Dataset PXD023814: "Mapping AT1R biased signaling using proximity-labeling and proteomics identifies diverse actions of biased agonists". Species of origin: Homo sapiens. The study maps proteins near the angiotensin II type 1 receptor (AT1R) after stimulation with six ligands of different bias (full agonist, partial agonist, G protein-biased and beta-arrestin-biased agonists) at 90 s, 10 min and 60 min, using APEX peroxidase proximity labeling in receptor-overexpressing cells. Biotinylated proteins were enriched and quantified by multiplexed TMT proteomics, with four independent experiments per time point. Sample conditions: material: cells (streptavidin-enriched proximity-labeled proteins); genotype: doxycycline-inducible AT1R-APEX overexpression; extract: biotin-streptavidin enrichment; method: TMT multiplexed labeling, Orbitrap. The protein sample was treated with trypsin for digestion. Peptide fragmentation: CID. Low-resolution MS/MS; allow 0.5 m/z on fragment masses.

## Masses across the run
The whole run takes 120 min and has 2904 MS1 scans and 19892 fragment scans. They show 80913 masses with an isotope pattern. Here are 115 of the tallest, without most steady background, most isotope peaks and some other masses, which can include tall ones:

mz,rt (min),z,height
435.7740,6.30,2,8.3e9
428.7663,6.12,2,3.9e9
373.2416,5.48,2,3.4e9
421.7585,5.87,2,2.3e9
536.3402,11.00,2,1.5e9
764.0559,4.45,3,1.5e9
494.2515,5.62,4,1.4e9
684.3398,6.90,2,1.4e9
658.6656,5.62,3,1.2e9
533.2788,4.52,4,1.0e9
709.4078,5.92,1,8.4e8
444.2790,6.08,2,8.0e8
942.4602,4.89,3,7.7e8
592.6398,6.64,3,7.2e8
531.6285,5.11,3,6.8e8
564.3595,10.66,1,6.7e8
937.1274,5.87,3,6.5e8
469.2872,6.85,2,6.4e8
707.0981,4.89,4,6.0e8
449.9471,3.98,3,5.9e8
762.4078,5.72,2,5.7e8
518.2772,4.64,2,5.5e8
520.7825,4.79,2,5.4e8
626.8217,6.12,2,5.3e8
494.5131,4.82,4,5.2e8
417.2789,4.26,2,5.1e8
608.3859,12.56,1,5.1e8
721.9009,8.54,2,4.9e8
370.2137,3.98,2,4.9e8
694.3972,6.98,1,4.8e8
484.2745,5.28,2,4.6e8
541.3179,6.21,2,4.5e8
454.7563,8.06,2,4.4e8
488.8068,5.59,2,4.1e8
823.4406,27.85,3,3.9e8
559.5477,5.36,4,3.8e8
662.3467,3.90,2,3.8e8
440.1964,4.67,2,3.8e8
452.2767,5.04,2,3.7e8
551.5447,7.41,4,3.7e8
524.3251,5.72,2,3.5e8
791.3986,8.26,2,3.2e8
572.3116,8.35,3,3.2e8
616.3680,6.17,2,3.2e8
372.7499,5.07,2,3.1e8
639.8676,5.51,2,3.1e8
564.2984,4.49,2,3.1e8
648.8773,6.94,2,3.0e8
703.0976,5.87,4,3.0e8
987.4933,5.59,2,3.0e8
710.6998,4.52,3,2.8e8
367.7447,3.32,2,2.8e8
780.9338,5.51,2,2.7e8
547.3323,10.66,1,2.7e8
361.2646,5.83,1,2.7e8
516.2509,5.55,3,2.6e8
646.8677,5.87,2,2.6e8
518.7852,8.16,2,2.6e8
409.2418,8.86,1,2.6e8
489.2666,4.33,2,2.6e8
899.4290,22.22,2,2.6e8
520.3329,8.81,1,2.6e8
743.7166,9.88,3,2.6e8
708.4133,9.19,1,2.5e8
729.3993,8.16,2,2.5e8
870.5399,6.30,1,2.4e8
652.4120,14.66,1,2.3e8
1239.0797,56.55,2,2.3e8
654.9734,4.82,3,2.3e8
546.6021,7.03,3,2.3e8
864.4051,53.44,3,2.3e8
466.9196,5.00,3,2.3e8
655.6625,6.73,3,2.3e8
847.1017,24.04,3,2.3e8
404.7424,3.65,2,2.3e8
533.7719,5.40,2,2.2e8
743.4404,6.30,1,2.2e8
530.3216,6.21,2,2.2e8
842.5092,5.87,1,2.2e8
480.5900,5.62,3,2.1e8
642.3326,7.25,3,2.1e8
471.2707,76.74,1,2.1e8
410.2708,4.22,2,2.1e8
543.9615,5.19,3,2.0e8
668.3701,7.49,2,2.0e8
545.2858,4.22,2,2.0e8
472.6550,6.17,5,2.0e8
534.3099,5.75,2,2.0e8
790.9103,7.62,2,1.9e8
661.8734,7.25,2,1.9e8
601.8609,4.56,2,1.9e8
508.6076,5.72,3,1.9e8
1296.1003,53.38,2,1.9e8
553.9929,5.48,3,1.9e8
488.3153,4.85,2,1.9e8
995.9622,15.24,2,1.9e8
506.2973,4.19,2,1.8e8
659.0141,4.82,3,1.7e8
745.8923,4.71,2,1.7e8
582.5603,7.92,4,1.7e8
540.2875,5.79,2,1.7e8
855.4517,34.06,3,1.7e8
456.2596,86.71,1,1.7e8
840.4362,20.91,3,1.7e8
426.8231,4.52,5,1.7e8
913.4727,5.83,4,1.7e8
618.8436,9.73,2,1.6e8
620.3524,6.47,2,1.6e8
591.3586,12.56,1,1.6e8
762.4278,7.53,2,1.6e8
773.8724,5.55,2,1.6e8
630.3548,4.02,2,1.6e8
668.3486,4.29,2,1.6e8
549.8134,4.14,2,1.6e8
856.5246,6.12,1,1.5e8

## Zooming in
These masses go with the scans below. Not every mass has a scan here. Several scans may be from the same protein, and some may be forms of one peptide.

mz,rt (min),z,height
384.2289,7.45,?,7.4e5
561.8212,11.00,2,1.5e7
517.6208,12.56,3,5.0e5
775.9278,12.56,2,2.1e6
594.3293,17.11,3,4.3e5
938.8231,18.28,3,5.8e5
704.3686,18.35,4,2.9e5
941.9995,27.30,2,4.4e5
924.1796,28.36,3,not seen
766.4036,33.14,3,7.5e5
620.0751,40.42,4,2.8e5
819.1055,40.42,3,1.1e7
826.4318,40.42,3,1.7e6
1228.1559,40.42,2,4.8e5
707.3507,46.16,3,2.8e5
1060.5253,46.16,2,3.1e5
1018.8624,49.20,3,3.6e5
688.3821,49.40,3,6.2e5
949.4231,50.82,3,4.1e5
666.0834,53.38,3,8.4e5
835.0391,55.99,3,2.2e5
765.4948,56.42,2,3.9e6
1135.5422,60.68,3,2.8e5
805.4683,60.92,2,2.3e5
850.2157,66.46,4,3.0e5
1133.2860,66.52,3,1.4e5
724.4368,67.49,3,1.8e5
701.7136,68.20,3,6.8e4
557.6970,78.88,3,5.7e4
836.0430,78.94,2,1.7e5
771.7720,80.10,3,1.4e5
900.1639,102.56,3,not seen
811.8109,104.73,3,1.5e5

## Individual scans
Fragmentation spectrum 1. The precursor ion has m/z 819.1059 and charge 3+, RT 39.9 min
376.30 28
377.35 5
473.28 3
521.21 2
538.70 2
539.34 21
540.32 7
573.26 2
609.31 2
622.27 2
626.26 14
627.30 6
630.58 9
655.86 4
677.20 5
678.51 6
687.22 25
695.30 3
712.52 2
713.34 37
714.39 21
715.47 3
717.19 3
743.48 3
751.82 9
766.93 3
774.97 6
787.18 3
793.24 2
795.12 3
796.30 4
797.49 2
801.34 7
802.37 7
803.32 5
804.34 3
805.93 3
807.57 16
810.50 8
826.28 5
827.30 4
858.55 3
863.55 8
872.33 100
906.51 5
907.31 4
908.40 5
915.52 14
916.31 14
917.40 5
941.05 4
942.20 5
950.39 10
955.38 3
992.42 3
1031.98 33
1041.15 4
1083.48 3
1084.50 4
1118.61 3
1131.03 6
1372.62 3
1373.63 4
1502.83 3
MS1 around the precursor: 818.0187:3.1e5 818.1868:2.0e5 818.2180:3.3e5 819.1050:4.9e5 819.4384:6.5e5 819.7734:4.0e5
Possible peptides:
1) [TMT6plex]-ELTTEIDNNIEQISSYK[TMT6plex] [very high, 99%]
Annotation:
ion	m/z
b13^2	872.33
y4	713.34
b16-H2O^2	1031.98
y1	376.30
b10^2	687.22
y2	539.34
y4 isotope	714.39
b6	916.31
b14^2	915.52
y3	626.26
b15-H2O^2 or b15-NH3^2	950.39
b11^2	751.82
b9^2	630.58
y2 isotope	540.32
y3 isotope	627.30
b6 isotope	917.40
y14^2	942.20
y1 isotope	377.35
y9^2	655.86
y7	1083.48
y4-H2O	695.30
y15^2	992.42
b10	1372.62
y3-NH3	609.31

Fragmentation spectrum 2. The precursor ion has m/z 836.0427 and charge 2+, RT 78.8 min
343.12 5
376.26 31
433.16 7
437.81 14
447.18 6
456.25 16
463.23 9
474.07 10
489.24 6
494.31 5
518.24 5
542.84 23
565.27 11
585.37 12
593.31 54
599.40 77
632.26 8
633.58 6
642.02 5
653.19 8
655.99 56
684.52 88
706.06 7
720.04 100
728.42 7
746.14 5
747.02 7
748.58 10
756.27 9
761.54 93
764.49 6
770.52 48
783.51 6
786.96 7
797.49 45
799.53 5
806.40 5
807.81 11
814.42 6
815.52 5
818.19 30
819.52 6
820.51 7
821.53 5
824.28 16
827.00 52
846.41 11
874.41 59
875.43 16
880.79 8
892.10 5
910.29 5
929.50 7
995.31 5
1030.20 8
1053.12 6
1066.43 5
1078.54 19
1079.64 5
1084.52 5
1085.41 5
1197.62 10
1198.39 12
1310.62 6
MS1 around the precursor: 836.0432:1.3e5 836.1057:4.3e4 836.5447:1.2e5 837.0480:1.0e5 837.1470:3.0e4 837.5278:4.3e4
Possible peptides:
1) [TMT6plex]-LLHPALPLLLGATL [very high, 99%]
Annotation:
ion	m/z
b12^2	720.04
b5	761.54
b11^2	684.52
b9^2 or y12-H2O^2	599.40
b6	874.41
b10^2 or y13-H2O^2	655.99
b3	593.31
precursor-H2O^2	827.00
b13^2	770.52
y8	797.49
b8^2	542.84
y11	1078.54
b6 isotope	875.43
b2	456.25
a3	565.27
a6	846.41
b9	1197.62
y5	474.07
b8	1084.52
y11 isotope	1079.64

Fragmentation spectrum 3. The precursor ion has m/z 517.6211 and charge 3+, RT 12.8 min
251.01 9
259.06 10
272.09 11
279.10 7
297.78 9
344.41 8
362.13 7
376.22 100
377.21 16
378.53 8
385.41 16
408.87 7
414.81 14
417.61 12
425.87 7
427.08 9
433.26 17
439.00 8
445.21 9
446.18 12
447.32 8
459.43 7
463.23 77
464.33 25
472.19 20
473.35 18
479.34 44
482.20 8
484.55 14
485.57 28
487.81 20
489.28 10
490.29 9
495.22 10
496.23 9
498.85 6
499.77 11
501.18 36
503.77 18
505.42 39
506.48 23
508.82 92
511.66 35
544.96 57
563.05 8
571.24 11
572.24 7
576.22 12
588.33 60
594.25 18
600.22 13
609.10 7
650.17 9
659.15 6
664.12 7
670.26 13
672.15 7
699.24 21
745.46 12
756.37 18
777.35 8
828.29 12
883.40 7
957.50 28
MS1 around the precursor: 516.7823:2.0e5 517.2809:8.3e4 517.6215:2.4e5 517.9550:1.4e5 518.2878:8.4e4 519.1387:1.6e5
Possible peptides:
1) [TMT6plex]-QEIVEEMSK[TMT6plex] [very high, 99%]
Annotation:
ion	m/z
y1	376.22
y2	463.23
b8^2	588.33
b7^2	544.96
b6^2	479.34
precursor-H2O^3	511.66
b6	957.50
y2 isotope	464.33
y3	594.25
y1 isotope	377.21
b5^2	414.81
b3	600.22
y2-NH3	446.18
y2-H2O	445.21
y3^2	297.78
y4^2	362.13

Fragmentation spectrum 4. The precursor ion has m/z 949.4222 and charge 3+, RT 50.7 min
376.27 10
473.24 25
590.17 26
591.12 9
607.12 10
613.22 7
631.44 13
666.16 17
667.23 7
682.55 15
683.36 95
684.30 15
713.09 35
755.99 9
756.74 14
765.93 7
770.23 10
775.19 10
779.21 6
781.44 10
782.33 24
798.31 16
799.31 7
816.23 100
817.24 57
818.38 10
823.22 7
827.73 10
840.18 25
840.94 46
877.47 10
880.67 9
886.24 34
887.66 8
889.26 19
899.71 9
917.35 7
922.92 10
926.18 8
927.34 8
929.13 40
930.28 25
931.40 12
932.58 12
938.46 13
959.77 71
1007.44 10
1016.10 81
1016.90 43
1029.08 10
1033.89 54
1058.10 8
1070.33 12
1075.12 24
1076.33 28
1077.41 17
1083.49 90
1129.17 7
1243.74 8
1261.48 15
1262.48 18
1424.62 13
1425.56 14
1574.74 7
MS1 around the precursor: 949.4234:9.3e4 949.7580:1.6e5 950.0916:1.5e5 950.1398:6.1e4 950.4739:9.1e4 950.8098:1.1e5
Possible peptides:
1) [TMT6plex]-VDSDDQWGEYSC[Carbamidomethyl]VFLPEPMGTAN [high, 90%]
Annotation:
ion	m/z
y8	816.23
b15^2	1016.10
b14^2	959.77
y8 isotope	817.24
y9	929.13
b13^2	886.24
y10	1076.33
y6	590.17
y9 isotope	930.28
b6	889.26
b20-H2O^2	1262.48
y10 isotope	1077.41
b9	1261.48
b11^2	756.74
b10 isotope	1425.56
b10	1424.62
y6 isotope	591.12
b17^2	1129.17

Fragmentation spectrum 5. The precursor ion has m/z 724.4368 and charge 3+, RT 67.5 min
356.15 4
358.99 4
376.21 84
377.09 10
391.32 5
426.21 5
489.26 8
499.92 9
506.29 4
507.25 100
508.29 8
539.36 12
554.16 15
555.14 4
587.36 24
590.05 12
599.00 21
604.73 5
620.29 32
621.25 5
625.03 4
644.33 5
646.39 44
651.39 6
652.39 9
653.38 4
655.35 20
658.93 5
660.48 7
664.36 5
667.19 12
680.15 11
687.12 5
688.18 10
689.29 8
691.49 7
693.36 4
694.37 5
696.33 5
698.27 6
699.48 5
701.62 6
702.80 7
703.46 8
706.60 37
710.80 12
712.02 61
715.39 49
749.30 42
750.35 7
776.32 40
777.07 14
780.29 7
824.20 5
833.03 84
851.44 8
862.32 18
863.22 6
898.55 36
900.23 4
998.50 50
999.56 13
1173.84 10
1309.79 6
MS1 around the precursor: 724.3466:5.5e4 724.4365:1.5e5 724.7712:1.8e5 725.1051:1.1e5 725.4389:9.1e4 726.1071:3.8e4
Possible peptides:
1) [TMT6plex]-PLVIQAM[Oxidation]PTLIELMK[TMT6plex] [very high, 99%]
Annotation:
ion	m/z
y2	507.25
y1	376.21
b13^2	833.03
b11^2	712.02
b7	998.50
b10-H2O^2	646.39
y4	749.30
b12^2	776.32
b14^2	898.55
y3	620.29
y8^2	587.36
b9^2	599.00
b10^2	655.35
y5	862.32
b7 isotope	999.56
b3 or b8-H2O^2	539.36
b9-H2O^2	590.05
y1 isotope	377.09
b7^2	499.92
b4	652.39
y2 isotope	508.29
y2-H2O	489.26
b6	851.44
y4 isotope	750.35
y5 isotope	863.22
b10	1309.79
y10^2	696.33
y3 isotope	621.25
b4 isotope	653.38

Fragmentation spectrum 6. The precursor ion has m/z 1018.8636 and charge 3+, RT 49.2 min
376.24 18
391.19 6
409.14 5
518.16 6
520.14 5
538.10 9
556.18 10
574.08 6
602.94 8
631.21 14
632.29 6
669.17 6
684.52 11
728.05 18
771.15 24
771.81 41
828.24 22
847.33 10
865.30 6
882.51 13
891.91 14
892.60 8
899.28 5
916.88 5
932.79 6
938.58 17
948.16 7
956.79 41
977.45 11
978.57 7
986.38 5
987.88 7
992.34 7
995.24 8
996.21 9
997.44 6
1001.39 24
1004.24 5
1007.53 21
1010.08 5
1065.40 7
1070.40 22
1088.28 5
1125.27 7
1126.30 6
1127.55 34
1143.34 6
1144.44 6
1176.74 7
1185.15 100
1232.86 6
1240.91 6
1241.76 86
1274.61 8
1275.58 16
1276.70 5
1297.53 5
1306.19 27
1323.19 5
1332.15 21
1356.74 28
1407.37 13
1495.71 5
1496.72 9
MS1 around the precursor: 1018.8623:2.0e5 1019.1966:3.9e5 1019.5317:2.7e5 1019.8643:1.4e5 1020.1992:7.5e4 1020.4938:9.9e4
Possible peptides:
1) ELTTEIDNNIEQISSYK[TMT6plex]SEITELR [very high, 99%]
Annotation:
ion	m/z
y11^2	771.81
y14^2	956.79
y17^2	1127.55
y12^2	828.24
y16^2	1070.40
y10^2	728.05
y22^3	938.58
y5	631.21
y13^2	891.91
y9^2	684.52
b5-H2O	556.18
y7	847.33
b13-NH3	1496.72
y8^2	602.94
y4	518.16
y5 isotope	632.29
b5	574.08
b13-H2O	1495.71
y15-H2O^2	1004.24

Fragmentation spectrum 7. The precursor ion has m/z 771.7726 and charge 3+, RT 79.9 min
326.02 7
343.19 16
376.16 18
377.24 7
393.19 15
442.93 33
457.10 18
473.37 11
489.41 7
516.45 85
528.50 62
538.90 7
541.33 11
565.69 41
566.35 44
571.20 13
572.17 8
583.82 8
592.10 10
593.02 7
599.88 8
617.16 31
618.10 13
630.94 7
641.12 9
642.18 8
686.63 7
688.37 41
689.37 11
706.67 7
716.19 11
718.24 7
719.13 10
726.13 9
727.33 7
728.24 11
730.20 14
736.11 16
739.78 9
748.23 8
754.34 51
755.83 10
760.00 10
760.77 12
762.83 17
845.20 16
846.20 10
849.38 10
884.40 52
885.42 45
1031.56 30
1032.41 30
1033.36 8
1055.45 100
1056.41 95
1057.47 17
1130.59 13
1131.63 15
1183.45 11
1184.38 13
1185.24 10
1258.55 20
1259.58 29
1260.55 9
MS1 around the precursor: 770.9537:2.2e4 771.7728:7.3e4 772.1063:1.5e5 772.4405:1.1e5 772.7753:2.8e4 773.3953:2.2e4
Possible peptides:
1) [TMT6plex]-VLVFPVFVQPLDLC[Carbamidomethyl]NPAR [very high, 99%]
Annotation:
ion	m/z
y9	1055.45
b7^2	516.45
y9^2	528.50
b6	884.40
b4	688.37
b6^2	442.93
y5	617.16
b7	1031.56
b9	1258.55
y4	457.10
y3	343.19
y7	845.20
y6	730.20
b8	1130.59
y5 isotope	618.10
b4 isotope	689.37
y10	1183.45
b3	541.33
y13-H2O^2	755.83
y10^2	592.10
b13^2	849.38
y7 isotope	846.20
y3-NH3	326.02

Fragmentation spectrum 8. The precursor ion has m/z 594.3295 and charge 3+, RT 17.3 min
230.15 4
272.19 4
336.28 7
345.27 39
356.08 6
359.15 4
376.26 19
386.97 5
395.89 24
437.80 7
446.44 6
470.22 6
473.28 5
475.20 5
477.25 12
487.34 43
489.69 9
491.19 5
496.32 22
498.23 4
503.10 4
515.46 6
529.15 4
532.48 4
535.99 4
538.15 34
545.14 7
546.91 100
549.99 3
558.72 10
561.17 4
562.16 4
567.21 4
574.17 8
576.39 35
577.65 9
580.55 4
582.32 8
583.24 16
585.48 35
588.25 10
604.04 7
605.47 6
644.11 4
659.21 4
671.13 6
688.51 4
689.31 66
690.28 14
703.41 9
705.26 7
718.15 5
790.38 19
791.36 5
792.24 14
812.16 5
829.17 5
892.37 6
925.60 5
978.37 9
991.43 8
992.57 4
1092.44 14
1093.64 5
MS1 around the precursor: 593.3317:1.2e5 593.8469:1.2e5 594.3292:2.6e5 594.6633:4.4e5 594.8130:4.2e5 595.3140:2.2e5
Possible peptides:
1) [TMT6plex]-EEGVFTVTPDTK[TMT6plex] [very high, 99%]
Annotation:
ion	m/z
b8^2	546.91
y4	689.31
b7-H2O^2	487.34
y4^2	345.27
y5^2	395.89
b7^2	496.32
y5	790.38
y1	376.26
b8	1092.44
y4 isotope	690.28
y2	477.25
precursor-H2O^3	588.25
b11^2	703.41
b7	991.43
b3	545.14
b2-H2O	470.22
b6	892.37
b7 isotope	992.57

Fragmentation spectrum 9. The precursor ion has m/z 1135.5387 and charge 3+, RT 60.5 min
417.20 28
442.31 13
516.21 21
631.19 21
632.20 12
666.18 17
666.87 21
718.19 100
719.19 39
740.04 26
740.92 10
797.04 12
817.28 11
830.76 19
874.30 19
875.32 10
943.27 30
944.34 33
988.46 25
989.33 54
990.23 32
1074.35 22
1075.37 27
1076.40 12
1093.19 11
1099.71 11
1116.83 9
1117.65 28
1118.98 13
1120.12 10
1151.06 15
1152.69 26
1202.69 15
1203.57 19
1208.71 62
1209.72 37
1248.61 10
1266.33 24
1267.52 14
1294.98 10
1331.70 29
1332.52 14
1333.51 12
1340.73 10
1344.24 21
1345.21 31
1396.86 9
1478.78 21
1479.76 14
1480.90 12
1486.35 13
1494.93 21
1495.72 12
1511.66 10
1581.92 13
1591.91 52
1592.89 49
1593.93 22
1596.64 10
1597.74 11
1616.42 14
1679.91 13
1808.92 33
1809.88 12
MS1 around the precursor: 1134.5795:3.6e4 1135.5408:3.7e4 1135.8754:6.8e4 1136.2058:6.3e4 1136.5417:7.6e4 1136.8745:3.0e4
Possible peptides:
1) [TMT6plex]-VIGESDIMQEFLSESDENYN[Deamidated]GVSDVELR [moderate, 70%]
2) [TMT6plex]-VIGESDIMQ[Deamidated]EFLSESDENYNGVSDVELR [very low, 5%]
Annotation under the best match:
ion	m/z
y6	718.19
b19^2	1208.71
y9	989.33
b12	1591.91
b12 isotope	1592.89
y6 isotope	719.19
y9 isotope	990.23
y23^2	1345.21
b7	943.27
b10	1331.70
y3	417.20
y11 or b20^2	1266.33
b8	1074.35
b22^2	1344.24
b25^2	1494.93
b11	1478.78
y4	516.21
y5	631.19
y8	874.30
b11 isotope	1479.76
b10 isotope	1332.52
b2	442.31
y14	1597.74
y7	817.28
b21^2	1294.98
y8 isotope	875.32

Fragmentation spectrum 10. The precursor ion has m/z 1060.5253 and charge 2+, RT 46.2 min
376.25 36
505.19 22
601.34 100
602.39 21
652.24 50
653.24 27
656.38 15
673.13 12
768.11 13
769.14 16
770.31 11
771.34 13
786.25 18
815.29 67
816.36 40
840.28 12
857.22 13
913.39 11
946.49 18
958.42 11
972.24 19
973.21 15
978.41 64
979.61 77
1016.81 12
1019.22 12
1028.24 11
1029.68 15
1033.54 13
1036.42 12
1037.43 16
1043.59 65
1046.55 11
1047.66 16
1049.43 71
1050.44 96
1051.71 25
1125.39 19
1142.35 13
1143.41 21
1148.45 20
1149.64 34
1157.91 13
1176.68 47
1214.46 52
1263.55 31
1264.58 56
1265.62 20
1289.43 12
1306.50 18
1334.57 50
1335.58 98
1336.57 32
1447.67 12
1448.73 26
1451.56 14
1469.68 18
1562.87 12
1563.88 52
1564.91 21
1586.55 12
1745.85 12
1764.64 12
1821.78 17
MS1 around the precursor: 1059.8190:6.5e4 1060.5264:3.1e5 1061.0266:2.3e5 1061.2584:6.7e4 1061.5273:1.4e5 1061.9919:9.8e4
Possible peptides:
1) TQNDVDIADVAYYFEK[TMT6plex] [very high, 99%]
Annotation:
ion	m/z
y6	1049.43
y4	815.29
y5	978.41
y9	1334.57
y3	652.24
y4 isotope	816.36
y1	376.25
y8	1263.55
y3 isotope	653.24
precursor-H2O^2	1051.71
y2	505.19
y7	1148.45
b9	972.24
b11-NH3	1125.39
b7	786.25
b7-NH3	769.14
b13-NH3	1451.56
b11	1142.35
b8	857.22
b8-NH3	840.28
b6	673.13
y10	1447.67

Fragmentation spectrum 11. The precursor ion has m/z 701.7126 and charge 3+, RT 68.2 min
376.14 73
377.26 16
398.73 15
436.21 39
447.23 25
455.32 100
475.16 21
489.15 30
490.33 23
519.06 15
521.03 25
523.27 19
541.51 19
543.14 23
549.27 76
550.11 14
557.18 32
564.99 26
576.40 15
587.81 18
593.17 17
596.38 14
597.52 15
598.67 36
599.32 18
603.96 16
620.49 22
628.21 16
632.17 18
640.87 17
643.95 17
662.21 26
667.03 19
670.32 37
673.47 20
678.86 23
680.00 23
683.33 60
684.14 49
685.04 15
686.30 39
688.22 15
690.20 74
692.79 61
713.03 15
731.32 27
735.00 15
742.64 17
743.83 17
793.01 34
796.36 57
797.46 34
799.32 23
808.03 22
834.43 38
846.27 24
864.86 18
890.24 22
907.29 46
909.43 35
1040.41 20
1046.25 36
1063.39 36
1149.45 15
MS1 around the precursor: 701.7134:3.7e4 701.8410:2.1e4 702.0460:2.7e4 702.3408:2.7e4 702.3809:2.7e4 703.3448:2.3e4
Possible peptides:
1) [TMT6plex]-GVLIALLMGVNNNETC[Carbamidomethyl]R [very high, 99%]
Annotation:
ion	m/z
b9^2	549.27
b5	683.33
b6	796.36
y7	907.29
y3	436.21
b14^2	834.43
y9	1063.39
b10^2	598.67
b7 or y16^2	909.43
y6	793.01
b6 isotope	797.46
y4	564.99
b8^2	521.03
y7-NH3	890.24
b8	1040.41
y10^2	597.52
b12^2	713.03

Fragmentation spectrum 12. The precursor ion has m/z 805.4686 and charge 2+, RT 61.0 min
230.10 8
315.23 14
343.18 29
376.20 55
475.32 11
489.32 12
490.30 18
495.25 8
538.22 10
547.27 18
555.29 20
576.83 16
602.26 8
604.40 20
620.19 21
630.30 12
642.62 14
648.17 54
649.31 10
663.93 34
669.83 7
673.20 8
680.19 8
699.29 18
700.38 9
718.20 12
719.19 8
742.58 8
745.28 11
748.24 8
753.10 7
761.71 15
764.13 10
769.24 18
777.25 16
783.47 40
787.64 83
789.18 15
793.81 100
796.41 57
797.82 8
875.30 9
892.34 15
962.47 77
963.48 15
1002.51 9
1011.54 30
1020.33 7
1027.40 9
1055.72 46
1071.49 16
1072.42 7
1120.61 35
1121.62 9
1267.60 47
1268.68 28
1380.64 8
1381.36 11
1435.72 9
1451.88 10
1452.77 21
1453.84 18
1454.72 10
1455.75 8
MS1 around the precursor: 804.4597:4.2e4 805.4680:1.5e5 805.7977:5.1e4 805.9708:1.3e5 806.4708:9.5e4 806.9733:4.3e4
Possible peptides:
1) [TMT6plex]-LFGTPFYPLIGR [very high, 99%]
Annotation:
ion	m/z
y8	962.47
precursor-H2O^2	796.41
b4	648.17
y11	1267.60
y10	1120.61
b1	343.18
y11 isotope	1268.68
y5	555.29
b2	490.30
b3	547.27
y8 isotope	963.48
b6	892.34
a1	315.23
b4-H2O	630.30
b5	745.28
b4 isotope	649.31
y5-NH3	538.22
b11	1435.72
y10 isotope	1121.62

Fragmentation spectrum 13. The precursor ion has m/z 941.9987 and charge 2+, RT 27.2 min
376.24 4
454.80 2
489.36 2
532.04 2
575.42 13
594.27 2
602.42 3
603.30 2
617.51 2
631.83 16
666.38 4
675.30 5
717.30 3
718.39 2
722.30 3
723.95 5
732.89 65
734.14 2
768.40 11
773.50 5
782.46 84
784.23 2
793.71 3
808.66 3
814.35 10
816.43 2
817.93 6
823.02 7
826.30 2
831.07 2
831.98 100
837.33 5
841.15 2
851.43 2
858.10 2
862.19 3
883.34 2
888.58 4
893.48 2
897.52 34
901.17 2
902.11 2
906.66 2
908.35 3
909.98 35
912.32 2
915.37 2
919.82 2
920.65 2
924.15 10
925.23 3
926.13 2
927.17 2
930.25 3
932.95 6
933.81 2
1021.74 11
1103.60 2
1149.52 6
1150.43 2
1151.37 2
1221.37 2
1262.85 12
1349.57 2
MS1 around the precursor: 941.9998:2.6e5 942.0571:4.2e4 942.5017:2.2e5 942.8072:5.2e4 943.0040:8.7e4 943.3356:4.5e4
Possible peptides:
1) [TMT6plex]-VQHQDALQISDVVMA [very high, 99%]
Annotation:
ion	m/z
b13^2	831.98
b12^2	782.46
b11^2	732.89
b14^2	897.52
b9^2	631.83
b8^2	575.42
b9	1262.85
b7	1021.74
b8	1149.52
b5	837.33
b6	908.35
b4	722.30
b8 isotope	1150.43

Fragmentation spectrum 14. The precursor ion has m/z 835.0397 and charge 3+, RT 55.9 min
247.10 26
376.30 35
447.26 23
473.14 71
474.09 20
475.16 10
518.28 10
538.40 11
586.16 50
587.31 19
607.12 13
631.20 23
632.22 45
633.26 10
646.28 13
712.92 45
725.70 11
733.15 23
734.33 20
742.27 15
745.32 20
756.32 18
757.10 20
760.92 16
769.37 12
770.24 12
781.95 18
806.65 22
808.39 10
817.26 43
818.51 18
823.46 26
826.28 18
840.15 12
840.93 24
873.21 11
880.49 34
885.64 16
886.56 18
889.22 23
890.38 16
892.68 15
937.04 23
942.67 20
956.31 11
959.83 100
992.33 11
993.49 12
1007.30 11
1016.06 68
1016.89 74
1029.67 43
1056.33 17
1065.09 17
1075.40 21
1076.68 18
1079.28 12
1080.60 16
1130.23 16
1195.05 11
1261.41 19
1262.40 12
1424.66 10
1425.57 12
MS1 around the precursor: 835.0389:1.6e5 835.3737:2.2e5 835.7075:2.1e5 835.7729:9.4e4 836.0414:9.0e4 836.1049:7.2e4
Compared with scan 4, the neutral mass is about 343.15 Da lighter. The peaks in common include scan 4's b6, b9, b10, b11^2, b14^2 and b15^2. Shifted by that mass: scan 4's y6 to 247.10 (y2 here), y8 to 473.14 (y4 here), y9 to 586.16 (y5 here), y10 to 733.15 (y6 here).
Possible peptides:
1) [TMT6plex]-VDSDDQWGEYSC[Carbamidomethyl]VFLPEPM [very high, 99%]
Annotation:
ion	m/z
b14^2	959.83
y4	473.14
b15^2	1016.06
y5	586.16
b10^2	712.92
y3	376.30
y2	247.10
b6	889.22
b9^2	631.20
y6	733.15
b7	1075.40
y4 isotope	474.09
y5 isotope	587.31
b9	1261.41
b11^2	756.32
b6 isotope	890.38
b4	646.28
b9 isotope	1262.40
y9	1079.28
y8	992.33
b10	1424.66

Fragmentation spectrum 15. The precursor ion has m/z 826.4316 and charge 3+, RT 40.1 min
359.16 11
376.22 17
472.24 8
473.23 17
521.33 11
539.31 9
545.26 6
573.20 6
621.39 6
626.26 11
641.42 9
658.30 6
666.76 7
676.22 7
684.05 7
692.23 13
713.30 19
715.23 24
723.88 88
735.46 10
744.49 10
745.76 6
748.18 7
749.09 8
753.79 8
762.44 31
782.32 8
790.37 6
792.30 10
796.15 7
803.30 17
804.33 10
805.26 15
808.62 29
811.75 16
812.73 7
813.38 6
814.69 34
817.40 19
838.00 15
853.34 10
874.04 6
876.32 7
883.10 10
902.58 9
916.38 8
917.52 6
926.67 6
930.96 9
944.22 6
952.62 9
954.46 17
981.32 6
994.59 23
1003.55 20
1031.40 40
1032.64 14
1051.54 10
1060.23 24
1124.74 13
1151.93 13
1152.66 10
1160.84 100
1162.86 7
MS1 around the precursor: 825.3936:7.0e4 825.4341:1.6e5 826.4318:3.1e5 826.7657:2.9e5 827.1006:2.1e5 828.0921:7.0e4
Against scan 1, this peptide measures about 21.98 Da heavier. Shared peaks include scan 1's b6, y1, y2, y3 and y4. Shifted by that mass, divided by the ion's charge: scan 1's b11^2 to 762.44, b13^2 to 883.10, y9^2 to 666.76, y15^2 to 1003.55.
Possible peptides:
1) [TMT6plex]-ELTTEIDNNIEQISSYK[TMT6plex] plus a sodium ion in place of a proton (+21.982 Da), site not determined [high, 90%]
Annotation:
ion	m/z
y10^2	723.88
b7	1031.40
b11^2	762.44
y16^2	1060.23
y15-H2O^2	994.59
y15^2	1003.55
b12-H2O^2	817.40
y4	713.30
y1	376.22
b5	803.30
y6	954.46
y12^2	838.00
b1	359.16
y3	626.26
b5 isotope	804.33
b13^2	883.10
y13^2	902.58
y2	539.31
b2	472.24
b6	916.38
y9^2	666.76
a3	545.26
b13-H2O^2	874.04
b9-H2O^2	621.39

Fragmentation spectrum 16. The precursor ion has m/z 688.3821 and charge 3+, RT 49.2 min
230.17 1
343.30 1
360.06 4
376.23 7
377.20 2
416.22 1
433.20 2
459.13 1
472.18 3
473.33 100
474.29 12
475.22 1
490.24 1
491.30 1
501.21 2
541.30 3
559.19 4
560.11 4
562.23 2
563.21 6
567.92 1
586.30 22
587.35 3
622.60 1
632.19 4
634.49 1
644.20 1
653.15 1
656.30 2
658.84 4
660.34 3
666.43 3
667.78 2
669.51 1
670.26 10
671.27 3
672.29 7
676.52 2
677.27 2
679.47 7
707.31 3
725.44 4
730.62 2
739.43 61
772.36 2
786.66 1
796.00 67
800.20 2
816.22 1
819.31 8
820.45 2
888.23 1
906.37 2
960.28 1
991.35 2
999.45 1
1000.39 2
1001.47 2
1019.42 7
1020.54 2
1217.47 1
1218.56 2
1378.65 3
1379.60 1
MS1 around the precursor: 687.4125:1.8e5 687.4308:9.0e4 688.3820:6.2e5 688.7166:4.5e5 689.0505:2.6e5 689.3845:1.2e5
Possible peptides:
1) [TMT6plex]-AEEIFSLDEDVLPK[TMT6plex] [very high, 99%]
Annotation:
ion	m/z
y2	473.33
b12^2	796.00
b11^2	739.43
y3	586.30
y2 isotope	474.29
b5	819.31
y1	376.23
b7	1019.42
b4	672.29
b3	559.19
b9^2	632.19
b3-H2O	541.30
y3 isotope	587.35
b10	1378.65
b7 isotope	1020.54
b7-H2O^2	501.21
b5 isotope	820.45
y1 isotope	377.20
b10 isotope	1379.60

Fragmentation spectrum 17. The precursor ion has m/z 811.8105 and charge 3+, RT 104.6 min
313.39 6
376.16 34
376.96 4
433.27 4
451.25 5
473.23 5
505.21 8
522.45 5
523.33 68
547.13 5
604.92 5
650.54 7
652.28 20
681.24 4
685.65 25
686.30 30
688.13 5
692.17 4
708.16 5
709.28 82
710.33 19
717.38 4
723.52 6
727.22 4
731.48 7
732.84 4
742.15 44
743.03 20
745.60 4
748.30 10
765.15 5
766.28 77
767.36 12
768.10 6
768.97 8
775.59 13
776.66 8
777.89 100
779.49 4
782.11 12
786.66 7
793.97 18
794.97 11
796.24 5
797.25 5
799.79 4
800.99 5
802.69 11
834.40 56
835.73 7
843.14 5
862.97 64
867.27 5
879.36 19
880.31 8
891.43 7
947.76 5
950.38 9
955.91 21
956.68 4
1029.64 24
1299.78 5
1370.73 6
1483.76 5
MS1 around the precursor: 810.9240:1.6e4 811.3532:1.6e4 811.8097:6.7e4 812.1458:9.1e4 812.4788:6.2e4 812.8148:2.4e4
Possible peptides:
1) [TMT6plex]-PQILSVFGDIALAIGGEFK[TMT6plex] [very high, 99%]
Annotation:
ion	m/z
b13^2	777.89
y4	709.28
y5	766.28
y2	523.33
b15^2	862.97
b14^2	834.40
b12^2	742.15
y1	376.16
b11^2	686.30
b18^2	1029.64
b17^2	955.91
y3	652.28
y6	879.36
y5 isotope	767.36
y5-H2O	748.30
y7	950.38
y6 isotope	880.31
b13-H2O^2	768.97
y2-H2O	505.21
b16^2	891.43
b11	1370.73
b10	1299.78
b12	1483.76
b4	681.24
y4-NH3	692.17

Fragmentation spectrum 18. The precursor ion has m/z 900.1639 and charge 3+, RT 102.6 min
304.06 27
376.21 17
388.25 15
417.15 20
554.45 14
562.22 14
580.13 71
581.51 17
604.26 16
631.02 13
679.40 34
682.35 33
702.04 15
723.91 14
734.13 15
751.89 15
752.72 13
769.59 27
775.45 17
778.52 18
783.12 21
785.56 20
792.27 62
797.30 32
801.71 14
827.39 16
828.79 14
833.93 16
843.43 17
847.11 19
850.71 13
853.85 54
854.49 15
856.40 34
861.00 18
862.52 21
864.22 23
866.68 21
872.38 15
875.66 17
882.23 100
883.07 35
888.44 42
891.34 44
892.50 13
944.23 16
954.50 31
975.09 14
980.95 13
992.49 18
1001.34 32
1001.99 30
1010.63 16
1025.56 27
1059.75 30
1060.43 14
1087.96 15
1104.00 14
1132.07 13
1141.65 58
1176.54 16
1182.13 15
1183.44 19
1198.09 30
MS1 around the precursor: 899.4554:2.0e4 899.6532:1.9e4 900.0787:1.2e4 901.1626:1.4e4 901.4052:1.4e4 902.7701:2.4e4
Possible peptides:
1) [TMT6plex]-TLFSAAQLTAEC[Carbamidomethyl]AIVTLVYLER [high, 90%]
Annotation:
ion	m/z
y4	580.13
y6	792.27
b19^2	1141.65
b14^2	853.85
y5	679.40
b11^2	682.35
b13^2	797.30
b16^2	954.50
b20^2	1198.09
y2	304.06
y3	417.15
y8	992.49
y6-NH3	775.45
b17^2	1010.63
y10	1176.54
y4-H2O	562.22

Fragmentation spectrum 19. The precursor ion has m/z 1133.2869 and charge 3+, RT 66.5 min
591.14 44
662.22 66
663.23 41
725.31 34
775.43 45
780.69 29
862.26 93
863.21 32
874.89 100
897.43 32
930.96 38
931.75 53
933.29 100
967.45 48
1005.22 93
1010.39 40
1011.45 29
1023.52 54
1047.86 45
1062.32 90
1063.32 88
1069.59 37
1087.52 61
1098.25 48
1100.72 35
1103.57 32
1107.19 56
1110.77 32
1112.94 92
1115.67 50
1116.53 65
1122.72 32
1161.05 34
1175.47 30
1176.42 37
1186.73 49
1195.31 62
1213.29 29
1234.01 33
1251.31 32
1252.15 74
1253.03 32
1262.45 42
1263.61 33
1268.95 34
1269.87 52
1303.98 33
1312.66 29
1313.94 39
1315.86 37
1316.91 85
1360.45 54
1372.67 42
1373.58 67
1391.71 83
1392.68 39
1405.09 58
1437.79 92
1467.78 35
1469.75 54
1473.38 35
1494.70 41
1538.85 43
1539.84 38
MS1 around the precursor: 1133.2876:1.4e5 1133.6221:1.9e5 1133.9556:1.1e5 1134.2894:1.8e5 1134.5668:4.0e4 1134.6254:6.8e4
Possible peptides:
1) NVQALEIELQSQLALK[TMT6plex]QSLEASLAETEGR [very high, 99%]
Annotation:
ion	m/z
y9	933.29
y8	862.26
y10	1062.32
y6	662.22
y18^2	1087.52
y7	775.43
y5	591.14
y12	1262.45
b9	1010.39
y15^2	930.96
y22^2	1315.86
b21^2	1268.95
y12 isotope	1263.61
y8 isotope	863.21
y21^2	1251.31
b8	897.43
y11	1175.47
b9 isotope	1011.45
b22^2	1312.66

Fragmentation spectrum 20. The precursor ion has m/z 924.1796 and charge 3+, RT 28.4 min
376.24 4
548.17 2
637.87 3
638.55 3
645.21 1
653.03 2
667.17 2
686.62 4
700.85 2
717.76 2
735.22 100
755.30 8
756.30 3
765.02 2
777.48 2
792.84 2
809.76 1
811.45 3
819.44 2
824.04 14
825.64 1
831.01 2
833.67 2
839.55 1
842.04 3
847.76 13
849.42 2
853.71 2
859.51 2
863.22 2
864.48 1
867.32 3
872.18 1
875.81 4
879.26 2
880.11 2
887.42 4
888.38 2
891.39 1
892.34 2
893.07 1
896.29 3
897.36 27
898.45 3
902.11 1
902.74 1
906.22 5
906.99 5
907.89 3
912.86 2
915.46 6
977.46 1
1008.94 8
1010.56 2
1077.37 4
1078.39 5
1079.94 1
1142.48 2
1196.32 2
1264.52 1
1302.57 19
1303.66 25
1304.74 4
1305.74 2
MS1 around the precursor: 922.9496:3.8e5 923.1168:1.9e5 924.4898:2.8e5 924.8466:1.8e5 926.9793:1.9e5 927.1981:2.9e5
Possible peptides:
1) [TMT6plex]-EEPGLPPQPQPPPPPLPQPGDK[TMT6plex] [high, 90%]
Annotation:
ion	m/z
y12^2	735.22
b10	1302.57
y14^2	847.76
y17^2	1008.94
b8	1077.37
y1	376.24
y11^2	686.62
y10^2	637.87
y3	548.17

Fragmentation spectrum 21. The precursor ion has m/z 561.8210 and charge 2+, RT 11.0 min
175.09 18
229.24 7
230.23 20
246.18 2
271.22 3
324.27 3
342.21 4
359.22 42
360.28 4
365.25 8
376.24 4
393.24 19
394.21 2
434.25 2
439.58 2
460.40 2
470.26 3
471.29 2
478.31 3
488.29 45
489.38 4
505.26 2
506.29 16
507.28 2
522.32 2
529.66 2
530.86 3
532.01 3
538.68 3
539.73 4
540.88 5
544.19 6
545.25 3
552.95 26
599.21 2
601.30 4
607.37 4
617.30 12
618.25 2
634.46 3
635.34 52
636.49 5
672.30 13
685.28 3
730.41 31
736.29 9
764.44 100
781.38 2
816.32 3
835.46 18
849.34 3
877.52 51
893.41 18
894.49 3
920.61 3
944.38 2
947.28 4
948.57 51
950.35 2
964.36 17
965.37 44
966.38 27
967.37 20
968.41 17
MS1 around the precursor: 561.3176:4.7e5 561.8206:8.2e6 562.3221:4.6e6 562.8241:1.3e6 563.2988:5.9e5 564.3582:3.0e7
Possible peptides:
1) [TMT6plex]-YIEELAR [very high, 99%]
Annotation:
ion	m/z
b4	764.44
b3	635.34
b6	948.57
b5	877.52
y4	488.29
y3	359.22
y6	730.41
precursor-H2O^2	552.95
b1	393.24
y1	175.09
b2	506.29
y5	617.30
a1	365.25
b3 isotope	636.49
y3-NH3	342.21
y4 isotope	489.38
y3 isotope	360.28
a3	607.37
a2	478.31
y4-H2O	470.26
y5 isotope	618.25
y2	246.18
b2 isotope	507.28
b1 isotope	394.21

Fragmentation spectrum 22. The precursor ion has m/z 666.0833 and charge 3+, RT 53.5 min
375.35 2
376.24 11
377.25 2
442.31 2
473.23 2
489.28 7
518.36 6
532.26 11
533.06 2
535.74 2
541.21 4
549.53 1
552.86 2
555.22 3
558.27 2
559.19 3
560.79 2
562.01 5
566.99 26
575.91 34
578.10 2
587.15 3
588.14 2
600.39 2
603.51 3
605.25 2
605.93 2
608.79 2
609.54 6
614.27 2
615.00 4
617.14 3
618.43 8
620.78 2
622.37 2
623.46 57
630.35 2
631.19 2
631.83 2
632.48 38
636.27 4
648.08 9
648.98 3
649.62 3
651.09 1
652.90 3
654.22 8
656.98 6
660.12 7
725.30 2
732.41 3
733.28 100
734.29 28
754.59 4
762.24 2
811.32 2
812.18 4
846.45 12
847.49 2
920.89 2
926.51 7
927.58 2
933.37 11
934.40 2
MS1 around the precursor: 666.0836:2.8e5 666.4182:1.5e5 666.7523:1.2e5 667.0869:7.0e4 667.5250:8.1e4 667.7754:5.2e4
Possible peptides:
1) [TMT6plex]-LVLIGSNHSLPFLK[TMT6plex] [very high, 99%]
Annotation:
ion	m/z
y4	733.28
b10-H2O^2	623.46
b10^2	632.48
b9^2	575.91
y4 isotope	734.29
b9-H2O^2	566.99
y5	846.45
b8^2	532.26
y6	933.37
y1	376.24
y2	489.28
b7	926.51
b3	555.22
b2	442.31
y6 isotope	934.40
y1 isotope	377.25
y5 isotope	847.49
b7 isotope	927.58

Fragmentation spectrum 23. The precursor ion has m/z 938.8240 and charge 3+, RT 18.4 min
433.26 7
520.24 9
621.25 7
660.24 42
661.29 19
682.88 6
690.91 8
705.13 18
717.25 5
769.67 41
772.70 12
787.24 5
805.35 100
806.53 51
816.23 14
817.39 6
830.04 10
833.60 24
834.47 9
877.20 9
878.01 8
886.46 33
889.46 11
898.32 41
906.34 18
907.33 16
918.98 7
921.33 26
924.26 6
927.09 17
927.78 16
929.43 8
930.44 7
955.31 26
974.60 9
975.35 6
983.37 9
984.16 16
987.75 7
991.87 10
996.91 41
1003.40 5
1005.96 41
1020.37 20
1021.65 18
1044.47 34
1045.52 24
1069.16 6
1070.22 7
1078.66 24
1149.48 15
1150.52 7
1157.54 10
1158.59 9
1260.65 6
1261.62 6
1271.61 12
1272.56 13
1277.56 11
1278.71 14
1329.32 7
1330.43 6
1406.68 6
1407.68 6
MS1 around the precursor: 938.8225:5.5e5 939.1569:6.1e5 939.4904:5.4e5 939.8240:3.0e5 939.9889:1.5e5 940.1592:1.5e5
Possible peptides:
1) [TMT6plex]-TLTDGVLDINHEQENTPSTSGK[TMT6plex] [very high, 99%]
Annotation:
ion	m/z
y6	805.35
y6 isotope	806.53
b4	660.24
b16-H2O^2 or b16-NH3^2	996.91
b14^2	898.32
b16^2	1005.96
b12^2	769.67
b8	1044.47
b15^2	955.31
b13^2	833.60
b8 isotope	1045.52
y8	1020.37
b4 isotope	661.29
y7	906.34
b11^2	705.13
y9	1149.48
b6	816.23
y12^2	772.70
b10	1271.61
y10	1277.56
b9	1157.54
y3	520.24
b9 isotope	1158.59
b7	929.43
y9 isotope	1150.52
y4	621.25
y2	433.26
b6 isotope	817.39
y11	1406.68
y11 isotope	1407.68
y8-NH3	1003.40
b5	717.25

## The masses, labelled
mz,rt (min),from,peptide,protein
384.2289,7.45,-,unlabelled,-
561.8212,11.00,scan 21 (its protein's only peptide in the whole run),[TMT6plex]-YIEELAR,MFAP3 (or a close relative) (rests on one peptide)
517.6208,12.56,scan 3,[TMT6plex]-QEIVEEMSK[TMT6plex],TUT4
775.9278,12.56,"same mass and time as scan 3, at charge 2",[TMT6plex]-QEIVEEMSK[TMT6plex],TUT4
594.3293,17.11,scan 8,[TMT6plex]-EEGVFTVTPDTK[TMT6plex],CDCP1
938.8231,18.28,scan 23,[TMT6plex]-TLTDGVLDINHEQENTPSTSGK[TMT6plex],PPFIA1
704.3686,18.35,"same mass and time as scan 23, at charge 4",[TMT6plex]-TLTDGVLDINHEQENTPSTSGK[TMT6plex],PPFIA1
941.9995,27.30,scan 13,[TMT6plex]-VQHQDALQISDVVMA,KPNB1
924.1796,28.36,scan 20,[TMT6plex]-EEPGLPPQPQPPPPPLPQPGDK[TMT6plex],IRS2
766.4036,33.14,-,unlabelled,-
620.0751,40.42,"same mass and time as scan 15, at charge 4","[TMT6plex]-ELTTEIDNNIEQISSYK[TMT6plex], carrying a sodium ion in place of a proton (+21.982 Da) at an undetermined site","KRT10 (or a close relative), a contaminant"
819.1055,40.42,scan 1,[TMT6plex]-ELTTEIDNNIEQISSYK[TMT6plex],"KRT10 (or a close relative), a contaminant"
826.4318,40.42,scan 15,"[TMT6plex]-ELTTEIDNNIEQISSYK[TMT6plex], carrying a sodium ion in place of a proton (+21.982 Da) at an undetermined site","KRT10 (or a close relative), a contaminant"
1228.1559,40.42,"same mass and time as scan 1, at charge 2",[TMT6plex]-ELTTEIDNNIEQISSYK[TMT6plex],"KRT10 (or a close relative), a contaminant"
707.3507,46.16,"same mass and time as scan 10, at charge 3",TQNDVDIADVAYYFEK[TMT6plex],EPCAM
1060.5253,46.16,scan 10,TQNDVDIADVAYYFEK[TMT6plex],EPCAM
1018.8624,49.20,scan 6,ELTTEIDNNIEQISSYK[TMT6plex]SEITELR,"KRT10 (or a close relative), a contaminant"
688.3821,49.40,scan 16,[TMT6plex]-AEEIFSLDEDVLPK[TMT6plex],CDCP1
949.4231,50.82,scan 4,[TMT6plex]-VDSDDQWGEYSC[Carbamidomethyl]VFLPEPMGTAN,BSG
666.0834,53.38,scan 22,[TMT6plex]-LVLIGSNHSLPFLK[TMT6plex],SEC16A
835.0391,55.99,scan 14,[TMT6plex]-VDSDDQWGEYSC[Carbamidomethyl]VFLPEPM,BSG
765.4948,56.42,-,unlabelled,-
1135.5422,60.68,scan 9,[TMT6plex]-VIGESDIMQEFLSESDENYN[Deamidated]GVSDVELR (uncertain),"SNX27, if the peptide is right"
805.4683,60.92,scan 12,[TMT6plex]-LFGTPFYPLIGR,TUT4
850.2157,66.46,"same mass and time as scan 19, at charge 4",NVQALEIELQSQLALK[TMT6plex]QSLEASLAETEGR,"KRT10 (or a close relative), a contaminant"
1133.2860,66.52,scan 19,NVQALEIELQSQLALK[TMT6plex]QSLEASLAETEGR,"KRT10 (or a close relative), a contaminant"
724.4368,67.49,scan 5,[TMT6plex]-PLVIQAM[Oxidation]PTLIELMK[TMT6plex],KPNB1
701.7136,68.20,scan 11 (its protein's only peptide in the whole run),[TMT6plex]-GVLIALLMGVNNNETC[Carbamidomethyl]R,BAG5 (rests on one peptide)
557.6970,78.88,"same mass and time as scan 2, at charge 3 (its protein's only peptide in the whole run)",[TMT6plex]-LLHPALPLLLGATL,TLCD1 (rests on one peptide)
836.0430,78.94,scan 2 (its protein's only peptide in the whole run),[TMT6plex]-LLHPALPLLLGATL,TLCD1 (rests on one peptide)
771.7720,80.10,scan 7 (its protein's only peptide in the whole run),[TMT6plex]-VLVFPVFVQPLDLC[Carbamidomethyl]NPAR,RGS3 (rests on one peptide)
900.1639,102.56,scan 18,[TMT6plex]-TLFSAAQLTAEC[Carbamidomethyl]AIVTLVYLER,CCNY (or a close relative)
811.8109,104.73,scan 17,[TMT6plex]-PQILSVFGDIALAIGGEFK[TMT6plex],KPNB1

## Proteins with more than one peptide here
- Scans 1, 6, 15 and 19: 3 peptides of Keratin, type I cytoskeletal 10 (KRT10, P13645), a common contaminant. These scans cover residues 346-369 and 371-399 of its 584 residues.
- Scans 3 and 12: 2 peptides of Terminal uridylyltransferase 4 (TUT4, Q5TAX3). These scans cover residues 377-385 and 1261-1272 of its 1644 residues.
- Scans 4 and 14: 2 peptides of Basigin (BSG, P35613). These scans cover residues 192-214 of its 385 residues.
- Scans 5, 13 and 17: 3 peptides of Importin subunit beta-1 (KPNB1, Q14974). These scans cover residues 404-418, 595-609 and 711-729 of its 876 residues.
- Scans 8 and 16: 2 peptides of CUB domain-containing protein 1 (CDCP1, Q9H5V8). These scans cover residues 543-554 and 615-628 of its 836 residues.